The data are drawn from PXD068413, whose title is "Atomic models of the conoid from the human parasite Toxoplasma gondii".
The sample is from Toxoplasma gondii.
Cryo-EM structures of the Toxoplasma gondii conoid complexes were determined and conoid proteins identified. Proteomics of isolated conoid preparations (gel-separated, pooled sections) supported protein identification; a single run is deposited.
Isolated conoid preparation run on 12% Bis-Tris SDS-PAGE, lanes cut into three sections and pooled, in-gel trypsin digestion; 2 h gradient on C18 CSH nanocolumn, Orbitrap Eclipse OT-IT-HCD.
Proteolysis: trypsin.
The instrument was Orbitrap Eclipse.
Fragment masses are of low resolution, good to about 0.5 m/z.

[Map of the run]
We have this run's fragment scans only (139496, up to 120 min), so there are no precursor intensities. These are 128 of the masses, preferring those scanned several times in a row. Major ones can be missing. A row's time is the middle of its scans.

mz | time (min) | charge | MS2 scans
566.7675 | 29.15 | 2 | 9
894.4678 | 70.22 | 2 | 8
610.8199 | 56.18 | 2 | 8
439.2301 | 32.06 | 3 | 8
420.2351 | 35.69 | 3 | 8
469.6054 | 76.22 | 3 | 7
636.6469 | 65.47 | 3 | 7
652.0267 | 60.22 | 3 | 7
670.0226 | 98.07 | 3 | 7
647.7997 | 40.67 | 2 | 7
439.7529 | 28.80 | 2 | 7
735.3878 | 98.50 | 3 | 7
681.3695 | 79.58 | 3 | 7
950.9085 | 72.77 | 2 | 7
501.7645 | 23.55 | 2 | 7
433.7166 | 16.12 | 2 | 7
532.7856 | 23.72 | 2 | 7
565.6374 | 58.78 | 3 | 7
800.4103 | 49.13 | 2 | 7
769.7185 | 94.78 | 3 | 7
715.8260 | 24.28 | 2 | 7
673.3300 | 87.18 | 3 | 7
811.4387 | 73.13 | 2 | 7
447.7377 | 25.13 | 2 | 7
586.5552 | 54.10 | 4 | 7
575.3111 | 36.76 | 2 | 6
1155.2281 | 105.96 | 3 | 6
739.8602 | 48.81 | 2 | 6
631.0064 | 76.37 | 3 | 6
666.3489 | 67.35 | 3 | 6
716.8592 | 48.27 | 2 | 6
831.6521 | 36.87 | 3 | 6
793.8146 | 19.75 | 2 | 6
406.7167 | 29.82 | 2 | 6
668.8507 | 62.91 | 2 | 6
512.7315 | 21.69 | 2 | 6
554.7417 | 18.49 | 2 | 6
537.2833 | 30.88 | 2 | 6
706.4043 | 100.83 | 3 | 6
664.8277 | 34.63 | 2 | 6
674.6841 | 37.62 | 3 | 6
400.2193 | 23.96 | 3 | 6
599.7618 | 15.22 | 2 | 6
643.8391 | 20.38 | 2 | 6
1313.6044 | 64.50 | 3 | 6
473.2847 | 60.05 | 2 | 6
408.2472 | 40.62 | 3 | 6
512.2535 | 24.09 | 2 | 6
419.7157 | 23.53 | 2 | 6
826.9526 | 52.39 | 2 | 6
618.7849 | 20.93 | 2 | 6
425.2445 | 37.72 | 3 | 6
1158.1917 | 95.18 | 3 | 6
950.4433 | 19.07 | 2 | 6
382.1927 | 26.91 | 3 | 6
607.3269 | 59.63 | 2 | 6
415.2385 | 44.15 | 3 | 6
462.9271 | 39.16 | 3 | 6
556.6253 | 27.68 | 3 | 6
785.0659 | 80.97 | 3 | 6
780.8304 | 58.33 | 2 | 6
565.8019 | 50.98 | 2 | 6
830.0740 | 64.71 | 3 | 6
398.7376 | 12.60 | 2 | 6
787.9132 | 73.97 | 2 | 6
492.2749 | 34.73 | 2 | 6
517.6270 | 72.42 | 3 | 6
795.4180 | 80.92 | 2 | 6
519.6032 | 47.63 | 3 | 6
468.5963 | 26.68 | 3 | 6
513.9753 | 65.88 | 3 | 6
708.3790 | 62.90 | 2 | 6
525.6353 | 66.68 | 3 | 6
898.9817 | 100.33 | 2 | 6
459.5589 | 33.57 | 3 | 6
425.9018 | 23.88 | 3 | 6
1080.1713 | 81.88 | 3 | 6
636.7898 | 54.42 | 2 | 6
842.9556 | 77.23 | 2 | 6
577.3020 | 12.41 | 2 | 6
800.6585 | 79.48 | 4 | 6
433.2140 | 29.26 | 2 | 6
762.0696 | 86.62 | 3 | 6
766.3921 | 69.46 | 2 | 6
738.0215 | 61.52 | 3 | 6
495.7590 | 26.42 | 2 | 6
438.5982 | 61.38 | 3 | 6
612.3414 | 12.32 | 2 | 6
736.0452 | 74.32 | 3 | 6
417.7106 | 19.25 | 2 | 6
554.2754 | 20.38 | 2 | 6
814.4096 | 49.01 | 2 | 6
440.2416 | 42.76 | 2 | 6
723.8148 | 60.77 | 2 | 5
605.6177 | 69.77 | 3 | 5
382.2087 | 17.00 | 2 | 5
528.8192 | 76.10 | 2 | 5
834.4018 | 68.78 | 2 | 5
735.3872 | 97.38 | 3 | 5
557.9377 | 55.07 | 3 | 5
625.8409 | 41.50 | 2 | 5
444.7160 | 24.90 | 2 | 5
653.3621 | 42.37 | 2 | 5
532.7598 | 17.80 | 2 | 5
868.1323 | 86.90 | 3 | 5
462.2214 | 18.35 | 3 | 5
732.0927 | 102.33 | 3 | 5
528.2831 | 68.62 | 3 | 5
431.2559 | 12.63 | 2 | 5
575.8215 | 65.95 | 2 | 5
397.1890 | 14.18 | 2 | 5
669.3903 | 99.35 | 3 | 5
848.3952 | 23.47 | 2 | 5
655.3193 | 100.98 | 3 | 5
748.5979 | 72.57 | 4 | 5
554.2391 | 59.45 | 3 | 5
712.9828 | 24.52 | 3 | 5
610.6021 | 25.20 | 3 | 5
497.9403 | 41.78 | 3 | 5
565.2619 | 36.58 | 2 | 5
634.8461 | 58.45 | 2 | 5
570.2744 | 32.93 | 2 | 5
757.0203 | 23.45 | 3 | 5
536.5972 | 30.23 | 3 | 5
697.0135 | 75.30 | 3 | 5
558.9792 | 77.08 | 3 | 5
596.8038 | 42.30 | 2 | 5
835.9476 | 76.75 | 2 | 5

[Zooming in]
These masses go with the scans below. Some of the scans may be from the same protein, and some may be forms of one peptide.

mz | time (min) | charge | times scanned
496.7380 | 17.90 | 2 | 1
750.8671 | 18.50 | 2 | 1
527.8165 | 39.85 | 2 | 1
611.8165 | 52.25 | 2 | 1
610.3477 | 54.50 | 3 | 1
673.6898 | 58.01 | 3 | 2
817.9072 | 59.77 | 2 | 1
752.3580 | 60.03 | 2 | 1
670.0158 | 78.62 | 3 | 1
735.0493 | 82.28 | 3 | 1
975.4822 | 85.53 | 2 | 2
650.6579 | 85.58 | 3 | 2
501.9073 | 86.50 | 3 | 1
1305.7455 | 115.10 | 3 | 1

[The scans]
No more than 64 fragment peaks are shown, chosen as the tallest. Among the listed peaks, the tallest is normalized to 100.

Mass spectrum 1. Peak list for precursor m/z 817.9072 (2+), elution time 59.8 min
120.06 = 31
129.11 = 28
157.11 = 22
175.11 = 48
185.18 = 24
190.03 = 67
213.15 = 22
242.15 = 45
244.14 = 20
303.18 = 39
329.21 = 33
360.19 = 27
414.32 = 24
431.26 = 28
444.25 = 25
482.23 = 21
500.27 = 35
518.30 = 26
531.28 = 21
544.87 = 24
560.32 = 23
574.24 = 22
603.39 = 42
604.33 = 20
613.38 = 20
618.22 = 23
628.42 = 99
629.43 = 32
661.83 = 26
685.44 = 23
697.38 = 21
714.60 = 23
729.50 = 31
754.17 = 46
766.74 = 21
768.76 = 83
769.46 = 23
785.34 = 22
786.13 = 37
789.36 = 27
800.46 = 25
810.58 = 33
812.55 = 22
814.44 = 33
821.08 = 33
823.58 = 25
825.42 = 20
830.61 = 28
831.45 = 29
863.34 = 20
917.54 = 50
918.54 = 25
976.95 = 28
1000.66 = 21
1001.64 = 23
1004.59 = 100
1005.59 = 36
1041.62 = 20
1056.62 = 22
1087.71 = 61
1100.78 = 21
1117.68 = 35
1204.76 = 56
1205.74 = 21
Fragment ions: 175.11 -> y1, 444.25 -> y4, 531.28 -> y5, 628.42 -> y6, 729.50 -> y7, 830.61 -> y8, 917.54 -> y9, 1004.59 -> y10, 1117.68 -> y11, 1204.76 -> y12, 190.03 -> b1, 303.18 -> b2, 431.26 -> b3, 518.30 -> b4, 157.11 -> y1-H2O, 714.60 -> y14-H2O++, 414.32 -> b3-NH3, 500.27 -> b4-H2O, 613.38 -> b5-H2O, 629.43 -> y6 isotope, 918.54 -> y9 isotope, 1005.59 -> y10 isotope, 1205.74 -> y12 isotope
Likeliest peptide: (+42.01)-M(+15.99)LQSLSSTTPSPTAR
Certainty: 99%
From: Uncharacterized protein (TGRH88_079550, A0A7J6K645)

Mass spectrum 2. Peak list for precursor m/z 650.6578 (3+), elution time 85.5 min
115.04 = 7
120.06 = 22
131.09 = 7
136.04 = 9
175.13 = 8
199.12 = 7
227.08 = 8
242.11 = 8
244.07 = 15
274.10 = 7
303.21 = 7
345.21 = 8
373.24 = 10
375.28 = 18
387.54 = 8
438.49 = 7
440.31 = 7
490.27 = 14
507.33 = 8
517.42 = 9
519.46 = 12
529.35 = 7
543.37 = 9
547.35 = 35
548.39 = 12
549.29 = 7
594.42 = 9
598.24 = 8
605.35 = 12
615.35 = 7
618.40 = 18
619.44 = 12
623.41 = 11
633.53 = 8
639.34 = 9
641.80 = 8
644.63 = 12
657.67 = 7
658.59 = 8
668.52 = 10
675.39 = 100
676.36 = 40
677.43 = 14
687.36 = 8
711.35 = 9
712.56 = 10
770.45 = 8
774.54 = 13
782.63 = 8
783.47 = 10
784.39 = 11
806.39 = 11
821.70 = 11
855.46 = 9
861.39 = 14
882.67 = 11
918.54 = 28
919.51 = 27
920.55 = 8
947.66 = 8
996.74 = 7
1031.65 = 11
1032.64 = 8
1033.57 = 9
Fragment ions: 175.13 -> y1, 375.28 -> y3, 490.27 -> y4, 675.39 -> y7, 774.54 -> y8, 861.39 -> y9, 1031.65 -> y11, 623.41 -> y13++, 115.04 -> b2, 244.07 -> b3, 507.33 -> y11-H2O++, 373.24 -> b4-H2O, 687.36 -> b8-H2O, 547.35 -> y5 or b6, 618.40 -> y6 or b7, 918.54 -> y10 or y19++, 120.06 -> imm(F), 676.36 -> y7 isotope
Likeliest peptide: GGEFGVASDVLGSVGAGDLSR
Certainty: 99%
From: Uncharacterized protein (TGRH88_079550, A0A7J6K645)

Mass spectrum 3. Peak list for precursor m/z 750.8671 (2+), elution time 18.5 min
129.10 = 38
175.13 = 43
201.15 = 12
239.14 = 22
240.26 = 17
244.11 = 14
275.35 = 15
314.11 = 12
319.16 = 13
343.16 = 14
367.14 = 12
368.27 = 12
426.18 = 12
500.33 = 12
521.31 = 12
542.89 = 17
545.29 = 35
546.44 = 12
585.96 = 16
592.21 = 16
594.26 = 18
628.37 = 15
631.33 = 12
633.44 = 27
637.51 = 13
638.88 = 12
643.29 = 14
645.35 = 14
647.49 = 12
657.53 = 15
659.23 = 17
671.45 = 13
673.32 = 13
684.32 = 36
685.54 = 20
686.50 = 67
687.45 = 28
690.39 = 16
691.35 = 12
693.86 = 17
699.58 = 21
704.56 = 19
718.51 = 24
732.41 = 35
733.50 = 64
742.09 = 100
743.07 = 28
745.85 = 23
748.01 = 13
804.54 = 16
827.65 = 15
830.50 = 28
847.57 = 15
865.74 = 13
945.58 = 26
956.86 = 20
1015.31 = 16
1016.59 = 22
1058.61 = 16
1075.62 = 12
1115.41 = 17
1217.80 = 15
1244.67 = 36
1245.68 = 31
Fragment ions: 175.13 -> y1, 319.16 -> y3, 545.29 -> y5, 830.50 -> y8, 945.58 -> y9, 1058.61 -> y10, 1244.67 -> y12, 314.11 -> b3, 671.45 -> b6, 239.14 -> b2-H2O, 426.18 -> b4-NH3, 643.29 -> a6, 742.09 -> parent-H2O++, 546.44 -> y5 isotope, 1245.68 -> y12 isotope
Likeliest peptide: QKGELDGEVPEGSR
Certainty: 98%
From: Uncharacterized protein (TGRH88_079550, A0A7J6K645)

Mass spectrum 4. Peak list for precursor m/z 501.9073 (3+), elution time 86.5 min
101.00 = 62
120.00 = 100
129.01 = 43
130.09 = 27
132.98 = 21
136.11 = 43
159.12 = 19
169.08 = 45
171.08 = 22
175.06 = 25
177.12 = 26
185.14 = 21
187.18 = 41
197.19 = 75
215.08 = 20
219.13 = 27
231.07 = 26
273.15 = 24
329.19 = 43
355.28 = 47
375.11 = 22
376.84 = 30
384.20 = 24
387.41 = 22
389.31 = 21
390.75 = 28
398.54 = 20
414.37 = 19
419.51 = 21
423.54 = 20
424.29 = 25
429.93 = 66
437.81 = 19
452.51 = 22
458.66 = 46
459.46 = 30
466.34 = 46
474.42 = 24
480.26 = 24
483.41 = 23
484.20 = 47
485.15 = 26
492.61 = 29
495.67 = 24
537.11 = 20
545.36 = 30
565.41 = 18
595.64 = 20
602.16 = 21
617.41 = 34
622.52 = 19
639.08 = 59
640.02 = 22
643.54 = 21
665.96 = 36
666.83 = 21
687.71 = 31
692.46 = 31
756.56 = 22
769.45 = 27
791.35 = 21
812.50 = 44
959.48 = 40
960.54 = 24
Fragment ions: 175.06 -> y1, 812.50 -> y8, 959.48 -> y9, 602.16 -> y12++, 687.71 -> y14++, 187.18 -> b2, 474.42 -> b5, 545.36 -> b6, 692.46 -> b7, 791.35 -> b8, 387.41 -> b8-H2O++, 159.12 -> a2, 120.00 -> imm(F), 960.54 -> y9 isotope
Likeliest peptide: EGDDGAFVPSLGSPR
Certainty: 90%
From: Uncharacterized protein (TGRH88_079550, A0A7J6K645)

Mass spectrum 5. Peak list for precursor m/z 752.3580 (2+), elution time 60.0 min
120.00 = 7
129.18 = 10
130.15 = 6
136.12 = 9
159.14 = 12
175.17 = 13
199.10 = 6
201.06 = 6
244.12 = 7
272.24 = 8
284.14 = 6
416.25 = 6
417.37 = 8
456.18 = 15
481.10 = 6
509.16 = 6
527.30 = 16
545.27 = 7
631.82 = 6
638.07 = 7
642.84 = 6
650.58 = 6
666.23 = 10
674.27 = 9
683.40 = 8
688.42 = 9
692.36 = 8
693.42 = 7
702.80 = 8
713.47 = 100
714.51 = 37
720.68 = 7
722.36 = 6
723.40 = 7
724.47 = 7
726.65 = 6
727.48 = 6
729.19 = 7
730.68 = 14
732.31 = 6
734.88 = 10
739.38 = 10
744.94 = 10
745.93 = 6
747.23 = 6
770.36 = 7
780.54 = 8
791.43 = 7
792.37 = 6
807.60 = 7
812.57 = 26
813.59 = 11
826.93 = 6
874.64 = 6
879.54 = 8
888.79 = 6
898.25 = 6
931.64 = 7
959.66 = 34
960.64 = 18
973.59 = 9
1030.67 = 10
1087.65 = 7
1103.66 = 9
The same neutral mass as scan 4, at another charge, but 26 min earlier. Shared peaks include scan 4's b6, b7, b8, y1, y8 and y9.
Fragment ions: 175.17 -> y1, 272.24 -> y2, 416.25 -> y4, 713.47 -> y7, 812.57 -> y8, 959.66 -> y9, 1030.67 -> y10, 1087.65 -> y11, 417.37 -> b4, 545.27 -> b6, 692.36 -> b7, 791.43 -> b8, 284.14 -> b3-H2O, 456.18 -> b5-H2O, 527.30 -> b6-H2O, 674.27 -> b7-H2O, 159.14 -> a2, 714.51 -> y7 isotope, 813.59 -> y8 isotope, 960.64 -> y9 isotope
Likeliest peptide: EGDDGAFVPSLGSPR
Certainty: 99%
From: Uncharacterized protein (TGRH88_079550, A0A7J6K645)

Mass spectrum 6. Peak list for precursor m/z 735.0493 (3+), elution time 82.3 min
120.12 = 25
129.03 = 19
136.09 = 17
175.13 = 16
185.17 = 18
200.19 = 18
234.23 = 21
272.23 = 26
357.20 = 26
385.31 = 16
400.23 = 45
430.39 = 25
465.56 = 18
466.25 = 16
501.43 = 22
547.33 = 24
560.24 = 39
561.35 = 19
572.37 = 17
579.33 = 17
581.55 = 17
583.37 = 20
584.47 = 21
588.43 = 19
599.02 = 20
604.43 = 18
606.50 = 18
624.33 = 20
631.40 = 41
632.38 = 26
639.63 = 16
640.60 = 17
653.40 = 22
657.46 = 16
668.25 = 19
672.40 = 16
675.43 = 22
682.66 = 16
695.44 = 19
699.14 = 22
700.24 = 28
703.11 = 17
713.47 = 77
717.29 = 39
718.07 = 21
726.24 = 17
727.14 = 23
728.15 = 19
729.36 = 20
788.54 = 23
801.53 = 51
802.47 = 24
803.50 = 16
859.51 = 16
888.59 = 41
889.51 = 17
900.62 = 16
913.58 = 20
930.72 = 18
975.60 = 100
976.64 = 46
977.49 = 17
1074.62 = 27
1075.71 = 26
Fragment ions: 175.13 -> y1, 272.23 -> y2, 560.24 -> y5, 631.40 -> y6, 801.53 -> y8, 888.59 -> y9, 975.60 -> y10, 1074.62 -> y11, 547.33 -> b5, 604.43 -> b6, 717.29 -> b7, 788.54 -> b8, 859.51 -> b9, 501.43 -> b11++, 913.58 -> b10-NH3, 400.23 -> y4 or b4, 729.36 -> parent-H2O+++, 120.12 -> imm(F), 561.35 -> y5 isotope, 802.47 -> y8 isotope, 889.51 -> y9 isotope, 976.64 -> y10 isotope
Likeliest peptide: LSQAFGLAAAAQVSSGLAC(+57.02)GAPR
Certainty: 99%
From: Uncharacterized protein (TGRH88_079550, A0A7J6K645)

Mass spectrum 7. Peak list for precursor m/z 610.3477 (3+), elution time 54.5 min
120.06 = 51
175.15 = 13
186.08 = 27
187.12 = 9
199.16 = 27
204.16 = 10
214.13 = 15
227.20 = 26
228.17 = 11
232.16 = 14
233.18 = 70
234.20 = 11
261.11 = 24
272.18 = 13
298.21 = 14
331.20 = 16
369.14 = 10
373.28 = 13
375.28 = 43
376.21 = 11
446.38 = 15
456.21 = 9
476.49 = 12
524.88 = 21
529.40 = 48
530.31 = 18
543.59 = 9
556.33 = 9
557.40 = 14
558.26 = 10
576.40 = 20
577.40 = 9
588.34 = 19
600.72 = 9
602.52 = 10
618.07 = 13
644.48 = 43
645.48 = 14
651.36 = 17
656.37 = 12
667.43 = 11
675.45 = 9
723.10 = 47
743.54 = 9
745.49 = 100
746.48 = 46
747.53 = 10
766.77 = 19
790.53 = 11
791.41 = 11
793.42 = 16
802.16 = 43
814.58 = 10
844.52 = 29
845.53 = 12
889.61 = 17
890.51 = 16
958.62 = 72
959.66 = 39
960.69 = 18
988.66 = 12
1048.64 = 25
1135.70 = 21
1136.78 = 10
Fragment ions: 175.15 -> y1, 272.18 -> y2, 557.40 -> y5, 656.37 -> y6, 743.54 -> y7, 814.58 -> y8, 476.49 -> y9++, 1048.64 -> y10, 524.88 -> y10++, 1135.70 -> y11, 618.07 -> y12++, 723.10 -> y14++, 766.77 -> y15++, 802.16 -> y16++, 227.20 -> b2, 298.21 -> b3, 199.16 -> a2, 1136.78 -> y11 isotope
Likeliest peptide: ILASPLVSPHASVPTSPR
Certainty: 99%
From: Uncharacterized protein (TGRH88_079550, A0A7J6K645)

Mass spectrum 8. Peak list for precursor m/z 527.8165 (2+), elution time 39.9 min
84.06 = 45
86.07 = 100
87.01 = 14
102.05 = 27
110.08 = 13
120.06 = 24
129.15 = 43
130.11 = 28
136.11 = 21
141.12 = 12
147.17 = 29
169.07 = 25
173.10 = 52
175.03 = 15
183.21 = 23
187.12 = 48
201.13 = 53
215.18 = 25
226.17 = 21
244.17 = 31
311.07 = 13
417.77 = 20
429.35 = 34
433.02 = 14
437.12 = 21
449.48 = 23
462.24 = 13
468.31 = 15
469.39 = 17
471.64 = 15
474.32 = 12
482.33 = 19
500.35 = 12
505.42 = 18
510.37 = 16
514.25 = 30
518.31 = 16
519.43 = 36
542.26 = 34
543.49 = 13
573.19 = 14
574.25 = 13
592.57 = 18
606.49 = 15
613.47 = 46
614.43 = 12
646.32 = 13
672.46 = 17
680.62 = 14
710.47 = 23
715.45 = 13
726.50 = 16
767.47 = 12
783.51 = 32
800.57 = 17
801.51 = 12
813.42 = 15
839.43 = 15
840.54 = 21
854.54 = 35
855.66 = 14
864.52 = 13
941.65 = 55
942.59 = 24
Fragment ions: 147.17 -> y1, 429.35 -> y4, 542.26 -> y5, 613.47 -> y6, 726.50 -> y7, 783.51 -> y8, 854.54 -> y9, 941.65 -> y10, 201.13 -> b2, 129.15 -> y1-H2O, 226.17 -> y2-H2O, 183.21 -> b2-H2O, 173.10 -> a2, 244.17 -> y2 or a3, 614.43 -> y6 isotope, 855.66 -> y9 isotope, 942.59 -> y10 isotope
Likeliest peptide: ISAGLALGQPK
Certainty: 99%
From: Uncharacterized protein (TGRH88_079550, A0A7J6K645)

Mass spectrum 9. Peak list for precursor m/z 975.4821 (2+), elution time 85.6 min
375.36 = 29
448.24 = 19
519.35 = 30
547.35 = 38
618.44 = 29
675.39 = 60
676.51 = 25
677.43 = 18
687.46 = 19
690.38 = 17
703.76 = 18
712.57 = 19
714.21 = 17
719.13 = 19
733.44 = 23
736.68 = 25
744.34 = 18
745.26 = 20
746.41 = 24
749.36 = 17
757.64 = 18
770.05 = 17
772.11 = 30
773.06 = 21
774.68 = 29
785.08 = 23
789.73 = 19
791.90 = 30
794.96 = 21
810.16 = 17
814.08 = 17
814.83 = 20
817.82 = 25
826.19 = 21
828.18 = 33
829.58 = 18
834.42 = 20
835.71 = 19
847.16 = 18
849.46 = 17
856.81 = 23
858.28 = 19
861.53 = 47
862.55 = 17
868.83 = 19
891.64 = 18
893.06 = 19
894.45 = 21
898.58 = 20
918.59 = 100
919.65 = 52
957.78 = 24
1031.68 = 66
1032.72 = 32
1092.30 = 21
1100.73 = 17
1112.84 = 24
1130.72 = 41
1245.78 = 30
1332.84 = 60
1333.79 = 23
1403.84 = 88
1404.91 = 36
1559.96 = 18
Same neutral mass as scan 2, in a different charge state and at about the same time. Recurring here: that scan's y3, y7, y9 and y11.
Fragment ions: 375.36 -> y3, 675.39 -> y7, 861.53 -> y9, 918.59 -> y10, 1031.68 -> y11, 1130.72 -> y12, 1245.78 -> y13, 1332.84 -> y14, 1403.84 -> y15, 1559.96 -> y17, 448.24 -> b5, 687.46 -> b8-H2O, 519.35 -> a6, 547.35 -> b6 or y5, 618.44 -> b7 or y6, 676.51 -> y7 isotope, 862.55 -> y9 isotope, 919.65 -> y10 isotope, 1333.79 -> y14 isotope, 1404.91 -> y15 isotope
Likeliest peptide: GGEFGVASDVLGSVGAGDLSR
Certainty: 99%
From: Uncharacterized protein (TGRH88_079550, A0A7J6K645)

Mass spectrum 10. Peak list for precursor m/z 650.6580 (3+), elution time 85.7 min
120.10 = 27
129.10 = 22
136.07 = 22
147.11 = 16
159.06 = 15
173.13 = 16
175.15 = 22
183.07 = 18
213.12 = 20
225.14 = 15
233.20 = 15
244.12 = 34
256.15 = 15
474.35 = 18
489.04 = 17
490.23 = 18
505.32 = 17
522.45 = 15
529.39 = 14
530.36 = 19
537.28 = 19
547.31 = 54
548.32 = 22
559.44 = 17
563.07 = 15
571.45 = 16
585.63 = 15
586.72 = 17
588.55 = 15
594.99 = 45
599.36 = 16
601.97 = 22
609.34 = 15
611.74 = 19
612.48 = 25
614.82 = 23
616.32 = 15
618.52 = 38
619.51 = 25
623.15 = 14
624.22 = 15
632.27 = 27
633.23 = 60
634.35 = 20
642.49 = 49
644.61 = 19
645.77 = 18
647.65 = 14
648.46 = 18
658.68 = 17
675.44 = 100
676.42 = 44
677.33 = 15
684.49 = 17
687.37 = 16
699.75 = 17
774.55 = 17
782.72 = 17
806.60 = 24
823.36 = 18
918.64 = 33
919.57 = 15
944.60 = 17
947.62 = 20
Same precursor as scan 2 and at about the same time. The peaks in common include scan 2's b3, y1, y4, y7 and y8.
Fragment ions: 175.15 -> y1, 490.23 -> y4, 618.52 -> y6, 675.44 -> y7, 774.55 -> y8, 918.64 -> y19++, 244.12 -> b3, 530.36 -> y5-NH3, 687.37 -> b8-H2O, 529.39 -> y5-H2O or b6-H2O, 547.31 -> y5 or b6, 120.10 -> imm(F), 676.42 -> y7 isotope
Likeliest peptide: GGEFGVASDVLGSVGAGDLSR
Certainty: 99%
From: Uncharacterized protein (TGRH88_079550, A0A7J6K645)

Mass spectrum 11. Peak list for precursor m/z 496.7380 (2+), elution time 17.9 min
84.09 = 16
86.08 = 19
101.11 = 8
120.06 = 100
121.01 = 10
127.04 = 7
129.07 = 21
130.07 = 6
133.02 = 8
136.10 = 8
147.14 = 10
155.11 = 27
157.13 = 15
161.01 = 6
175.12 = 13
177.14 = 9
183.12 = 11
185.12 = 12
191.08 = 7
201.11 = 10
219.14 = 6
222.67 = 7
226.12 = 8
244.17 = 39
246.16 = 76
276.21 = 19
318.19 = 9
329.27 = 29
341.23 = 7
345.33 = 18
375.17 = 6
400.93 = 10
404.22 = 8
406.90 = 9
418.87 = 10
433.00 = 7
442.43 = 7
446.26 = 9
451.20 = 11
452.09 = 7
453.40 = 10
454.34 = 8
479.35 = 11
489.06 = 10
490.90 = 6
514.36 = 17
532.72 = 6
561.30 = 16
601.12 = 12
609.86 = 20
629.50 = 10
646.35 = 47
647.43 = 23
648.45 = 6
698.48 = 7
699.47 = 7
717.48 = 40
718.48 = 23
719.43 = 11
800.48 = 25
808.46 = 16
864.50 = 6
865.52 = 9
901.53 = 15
Fragment ions: 147.14 -> y1, 244.17 -> y2, 345.33 -> y3, 646.35 -> y6, 717.48 -> y7, 864.50 -> y8, 433.00 -> y8++, 129.07 -> b2, 276.21 -> b3, 404.22 -> b5, 226.12 -> y2-H2O, 699.47 -> y7-H2O, 329.27 -> b4-H2O, 101.11 -> a2, 120.06 -> imm(F), 647.43 -> y6 isotope, 718.48 -> y7 isotope
Likeliest peptide: AGFAGEDTPK
Certainty: 95%
From: Actin-related protein ARP1 (ARP1, A0A125YU22)

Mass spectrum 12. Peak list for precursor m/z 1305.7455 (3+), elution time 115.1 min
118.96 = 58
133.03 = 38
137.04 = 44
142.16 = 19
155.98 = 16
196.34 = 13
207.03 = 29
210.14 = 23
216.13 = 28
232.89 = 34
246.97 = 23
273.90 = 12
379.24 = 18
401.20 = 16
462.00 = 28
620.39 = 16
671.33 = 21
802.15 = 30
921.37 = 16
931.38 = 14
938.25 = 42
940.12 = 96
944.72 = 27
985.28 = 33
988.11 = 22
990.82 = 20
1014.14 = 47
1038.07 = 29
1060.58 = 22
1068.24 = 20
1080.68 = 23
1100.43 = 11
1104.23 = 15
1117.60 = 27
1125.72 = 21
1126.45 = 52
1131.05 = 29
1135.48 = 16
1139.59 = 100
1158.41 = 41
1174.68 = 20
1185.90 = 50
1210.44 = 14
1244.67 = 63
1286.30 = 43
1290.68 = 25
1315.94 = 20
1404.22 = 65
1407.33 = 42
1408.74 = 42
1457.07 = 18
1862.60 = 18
Fragment ions: none
Likeliest peptide: no peptide assigned

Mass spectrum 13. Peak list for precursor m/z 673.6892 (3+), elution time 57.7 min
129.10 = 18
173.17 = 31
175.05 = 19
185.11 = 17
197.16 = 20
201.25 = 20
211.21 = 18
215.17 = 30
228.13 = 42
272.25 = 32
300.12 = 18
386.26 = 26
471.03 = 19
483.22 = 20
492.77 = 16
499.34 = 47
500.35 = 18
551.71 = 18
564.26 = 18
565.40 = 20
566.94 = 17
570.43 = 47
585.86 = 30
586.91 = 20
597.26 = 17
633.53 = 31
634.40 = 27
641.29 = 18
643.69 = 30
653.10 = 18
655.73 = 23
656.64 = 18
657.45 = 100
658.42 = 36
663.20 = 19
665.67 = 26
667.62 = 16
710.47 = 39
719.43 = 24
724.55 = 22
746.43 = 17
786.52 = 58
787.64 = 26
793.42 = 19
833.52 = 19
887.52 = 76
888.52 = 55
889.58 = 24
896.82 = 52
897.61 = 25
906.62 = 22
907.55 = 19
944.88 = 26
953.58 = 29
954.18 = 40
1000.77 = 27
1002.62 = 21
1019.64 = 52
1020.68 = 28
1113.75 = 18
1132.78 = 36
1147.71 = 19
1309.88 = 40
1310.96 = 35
Fragment ions: 272.25 -> y2, 386.26 -> y3, 499.34 -> y4, 570.43 -> y5, 657.45 -> y6, 786.52 -> y7, 887.52 -> y8, 1000.77 -> y9, 1113.75 -> y10, 1309.88 -> y12, 655.73 -> y12++, 483.22 -> y13+++, 896.82 -> y16++, 953.58 -> y17++, 228.13 -> b2, 710.47 -> b6, 906.62 -> b8, 1019.64 -> b9, 1132.78 -> b10, 566.94 -> b10++, 211.21 -> b2-NH3, 1002.62 -> b9-NH3, 500.35 -> y4 isotope, 658.42 -> y6 isotope, 787.64 -> y7 isotope, 888.52 -> y8 isotope, 1020.68 -> b9 isotope, 1310.96 -> y12 isotope
Likeliest peptide: INSEEHPVLLTESALNPR
Certainty: 99%
From: Actin-related protein ARP1 (ARP1, A0A125YU22)

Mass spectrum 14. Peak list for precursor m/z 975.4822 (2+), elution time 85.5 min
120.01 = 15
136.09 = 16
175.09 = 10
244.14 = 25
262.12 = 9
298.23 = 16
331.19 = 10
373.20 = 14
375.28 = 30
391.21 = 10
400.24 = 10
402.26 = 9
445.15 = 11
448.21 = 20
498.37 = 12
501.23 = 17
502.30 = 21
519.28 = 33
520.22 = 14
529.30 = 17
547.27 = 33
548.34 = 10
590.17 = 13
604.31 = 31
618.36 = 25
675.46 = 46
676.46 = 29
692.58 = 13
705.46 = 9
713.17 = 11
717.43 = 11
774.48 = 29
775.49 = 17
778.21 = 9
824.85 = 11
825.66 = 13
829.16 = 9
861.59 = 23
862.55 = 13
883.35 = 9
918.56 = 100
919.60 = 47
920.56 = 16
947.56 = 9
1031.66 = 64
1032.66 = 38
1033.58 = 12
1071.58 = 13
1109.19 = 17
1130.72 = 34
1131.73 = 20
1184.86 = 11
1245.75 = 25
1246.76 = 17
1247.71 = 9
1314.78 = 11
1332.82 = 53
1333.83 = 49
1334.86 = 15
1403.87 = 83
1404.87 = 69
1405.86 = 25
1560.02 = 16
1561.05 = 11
The same precursor as scan 9 and at about the same time. Shared peaks include that scan's y9, y10, y11, y12, y13, y14, y15 and y17.
Fragment ions: 175.09 -> y1, 262.12 -> y2, 375.28 -> y3, 675.46 -> y7, 774.48 -> y8, 861.59 -> y9, 918.56 -> y10, 1031.66 -> y11, 1130.72 -> y12, 1245.75 -> y13, 1332.82 -> y14, 1403.87 -> y15, 1560.02 -> y17, 244.14 -> b3, 391.21 -> b4, 448.21 -> b5, 705.46 -> b8, 373.20 -> b4-H2O, 1071.58 -> b12-H2O, 519.28 -> a6, 529.30 -> b6-H2O or y5-H2O, 547.27 -> b6 or y5, 618.36 -> b7 or y6, 1314.78 -> b15-H2O or y14-H2O, 120.01 -> imm(F), 775.49 -> y8 isotope, 862.55 -> y9 isotope, 1131.73 -> y12 isotope, 1246.76 -> y13 isotope, 1333.83 -> y14 isotope, 1404.87 -> y15 isotope, 1561.05 -> y17 isotope
Likeliest peptide: GGEFGVASDVLGSVGAGDLSR
Certainty: 99%
From: Uncharacterized protein (TGRH88_079550, A0A7J6K645)

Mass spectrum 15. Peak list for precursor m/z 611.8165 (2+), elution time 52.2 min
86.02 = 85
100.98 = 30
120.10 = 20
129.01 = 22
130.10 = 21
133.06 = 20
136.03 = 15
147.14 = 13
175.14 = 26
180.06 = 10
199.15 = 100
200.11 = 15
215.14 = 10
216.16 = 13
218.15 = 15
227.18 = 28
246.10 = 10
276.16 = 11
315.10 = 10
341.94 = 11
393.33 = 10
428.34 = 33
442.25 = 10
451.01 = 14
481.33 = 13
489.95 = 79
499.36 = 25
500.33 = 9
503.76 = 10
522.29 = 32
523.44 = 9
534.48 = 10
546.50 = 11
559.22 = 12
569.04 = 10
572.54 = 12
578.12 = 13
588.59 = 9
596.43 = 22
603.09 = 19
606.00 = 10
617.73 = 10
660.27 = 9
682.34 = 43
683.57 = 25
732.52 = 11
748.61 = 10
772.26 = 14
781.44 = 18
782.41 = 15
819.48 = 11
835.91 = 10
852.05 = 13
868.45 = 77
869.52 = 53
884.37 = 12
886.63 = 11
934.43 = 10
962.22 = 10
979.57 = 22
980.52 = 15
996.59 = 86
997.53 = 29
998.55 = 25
Fragment ions: 175.14 -> y1, 393.33 -> y3, 522.29 -> y4, 682.34 -> y5, 781.44 -> y6, 868.45 -> y7, 996.59 -> y8, 227.18 -> b2, 442.25 -> b4, 489.95 -> y8-H2O++, 199.15 -> a2, 603.09 -> parent-H2O++, 120.10 -> imm(F), 523.44 -> y4 isotope, 869.52 -> y7 isotope, 997.53 -> y8 isotope
Likeliest peptide: LIQSVC(+57.02)EAFR
Certainty: 99%
From: Uncharacterized protein (TGRH88_079550, A0A7J6K645)

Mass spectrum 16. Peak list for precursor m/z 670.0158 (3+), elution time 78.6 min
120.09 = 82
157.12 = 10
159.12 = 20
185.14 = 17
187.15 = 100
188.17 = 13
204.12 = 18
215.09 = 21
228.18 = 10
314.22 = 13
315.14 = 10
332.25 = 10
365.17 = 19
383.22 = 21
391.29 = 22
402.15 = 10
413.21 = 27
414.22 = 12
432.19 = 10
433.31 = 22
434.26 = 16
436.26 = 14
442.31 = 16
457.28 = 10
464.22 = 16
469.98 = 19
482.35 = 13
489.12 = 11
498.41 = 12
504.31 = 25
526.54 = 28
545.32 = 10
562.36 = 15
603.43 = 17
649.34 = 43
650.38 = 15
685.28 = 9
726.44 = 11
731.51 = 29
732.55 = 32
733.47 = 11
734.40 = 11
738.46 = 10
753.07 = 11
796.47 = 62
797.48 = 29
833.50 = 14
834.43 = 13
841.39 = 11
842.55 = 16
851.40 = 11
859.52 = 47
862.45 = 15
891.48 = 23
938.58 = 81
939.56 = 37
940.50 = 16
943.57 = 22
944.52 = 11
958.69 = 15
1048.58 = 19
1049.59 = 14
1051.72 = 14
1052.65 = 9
Fragment ions: 442.31 -> y4, 726.44 -> y6, 841.39 -> y7, 938.58 -> y8, 1051.72 -> y9, 732.55 -> y13++, 185.14 -> b2, 432.19 -> b4, 545.32 -> b5, 228.18 -> y2-H2O, 157.12 -> a2 or y1-H2O, 526.54 -> y9++ or y14+++, 120.09 -> imm(F), 939.56 -> y8 isotope, 1052.65 -> y9 isotope
Likeliest peptide: LASC(+57.02)LPTDVLPDFHPVAR
Certainty: 90%
From: Uncharacterized protein (TGRH88_079550, A0A7J6K645)

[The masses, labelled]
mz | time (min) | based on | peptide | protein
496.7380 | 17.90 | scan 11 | AGFAGEDTPK | ARP1
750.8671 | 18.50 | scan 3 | QKGELDGEVPEGSR | Uncharacterized protein (A0A7J6K645)
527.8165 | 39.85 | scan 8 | ISAGLALGQPK | Uncharacterized protein (A0A7J6K645)
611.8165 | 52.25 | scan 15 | LIQSVC(+57.02)EAFR | Uncharacterized protein (A0A7J6K645)
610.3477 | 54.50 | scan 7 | ILASPLVSPHASVPTSPR | Uncharacterized protein (A0A7J6K645)
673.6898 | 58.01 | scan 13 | INSEEHPVLLTESALNPR | ARP1
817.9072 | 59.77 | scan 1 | (+42.01)-M(+15.99)LQSLSSTTPSPTAR | Uncharacterized protein (A0A7J6K645)
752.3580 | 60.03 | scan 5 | EGDDGAFVPSLGSPR | Uncharacterized protein (A0A7J6K645)
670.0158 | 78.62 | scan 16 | LASC(+57.02)LPTDVLPDFHPVAR | Uncharacterized protein (A0A7J6K645)
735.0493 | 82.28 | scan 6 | LSQAFGLAAAAQVSSGLAC(+57.02)GAPR | Uncharacterized protein (A0A7J6K645)
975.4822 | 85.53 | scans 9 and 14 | GGEFGVASDVLGSVGAGDLSR | Uncharacterized protein (A0A7J6K645)
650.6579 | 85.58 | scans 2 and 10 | GGEFGVASDVLGSVGAGDLSR | Uncharacterized protein (A0A7J6K645)
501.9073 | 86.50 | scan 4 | EGDDGAFVPSLGSPR | Uncharacterized protein (A0A7J6K645)
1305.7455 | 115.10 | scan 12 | unknown | -

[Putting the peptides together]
- Scans 1, 2, 3, 4, 5, 6, 7, 8, 9, 10, 14, 15 and 16: 9 peptides of Uncharacterized protein (TGRH88_079550, A0A7J6K645). These scans cover residues 1-15, 27-49, 459-469, 510-527, 583-596, 631-645, 733-753, 761-770 and 782-799 of its 4617 residues.
- Scans 11 and 13: 2 peptides of Actin-related protein ARP1 (ARP1, A0A125YU22). These scans cover residues 28-37 and 104-121 of its 383 residues.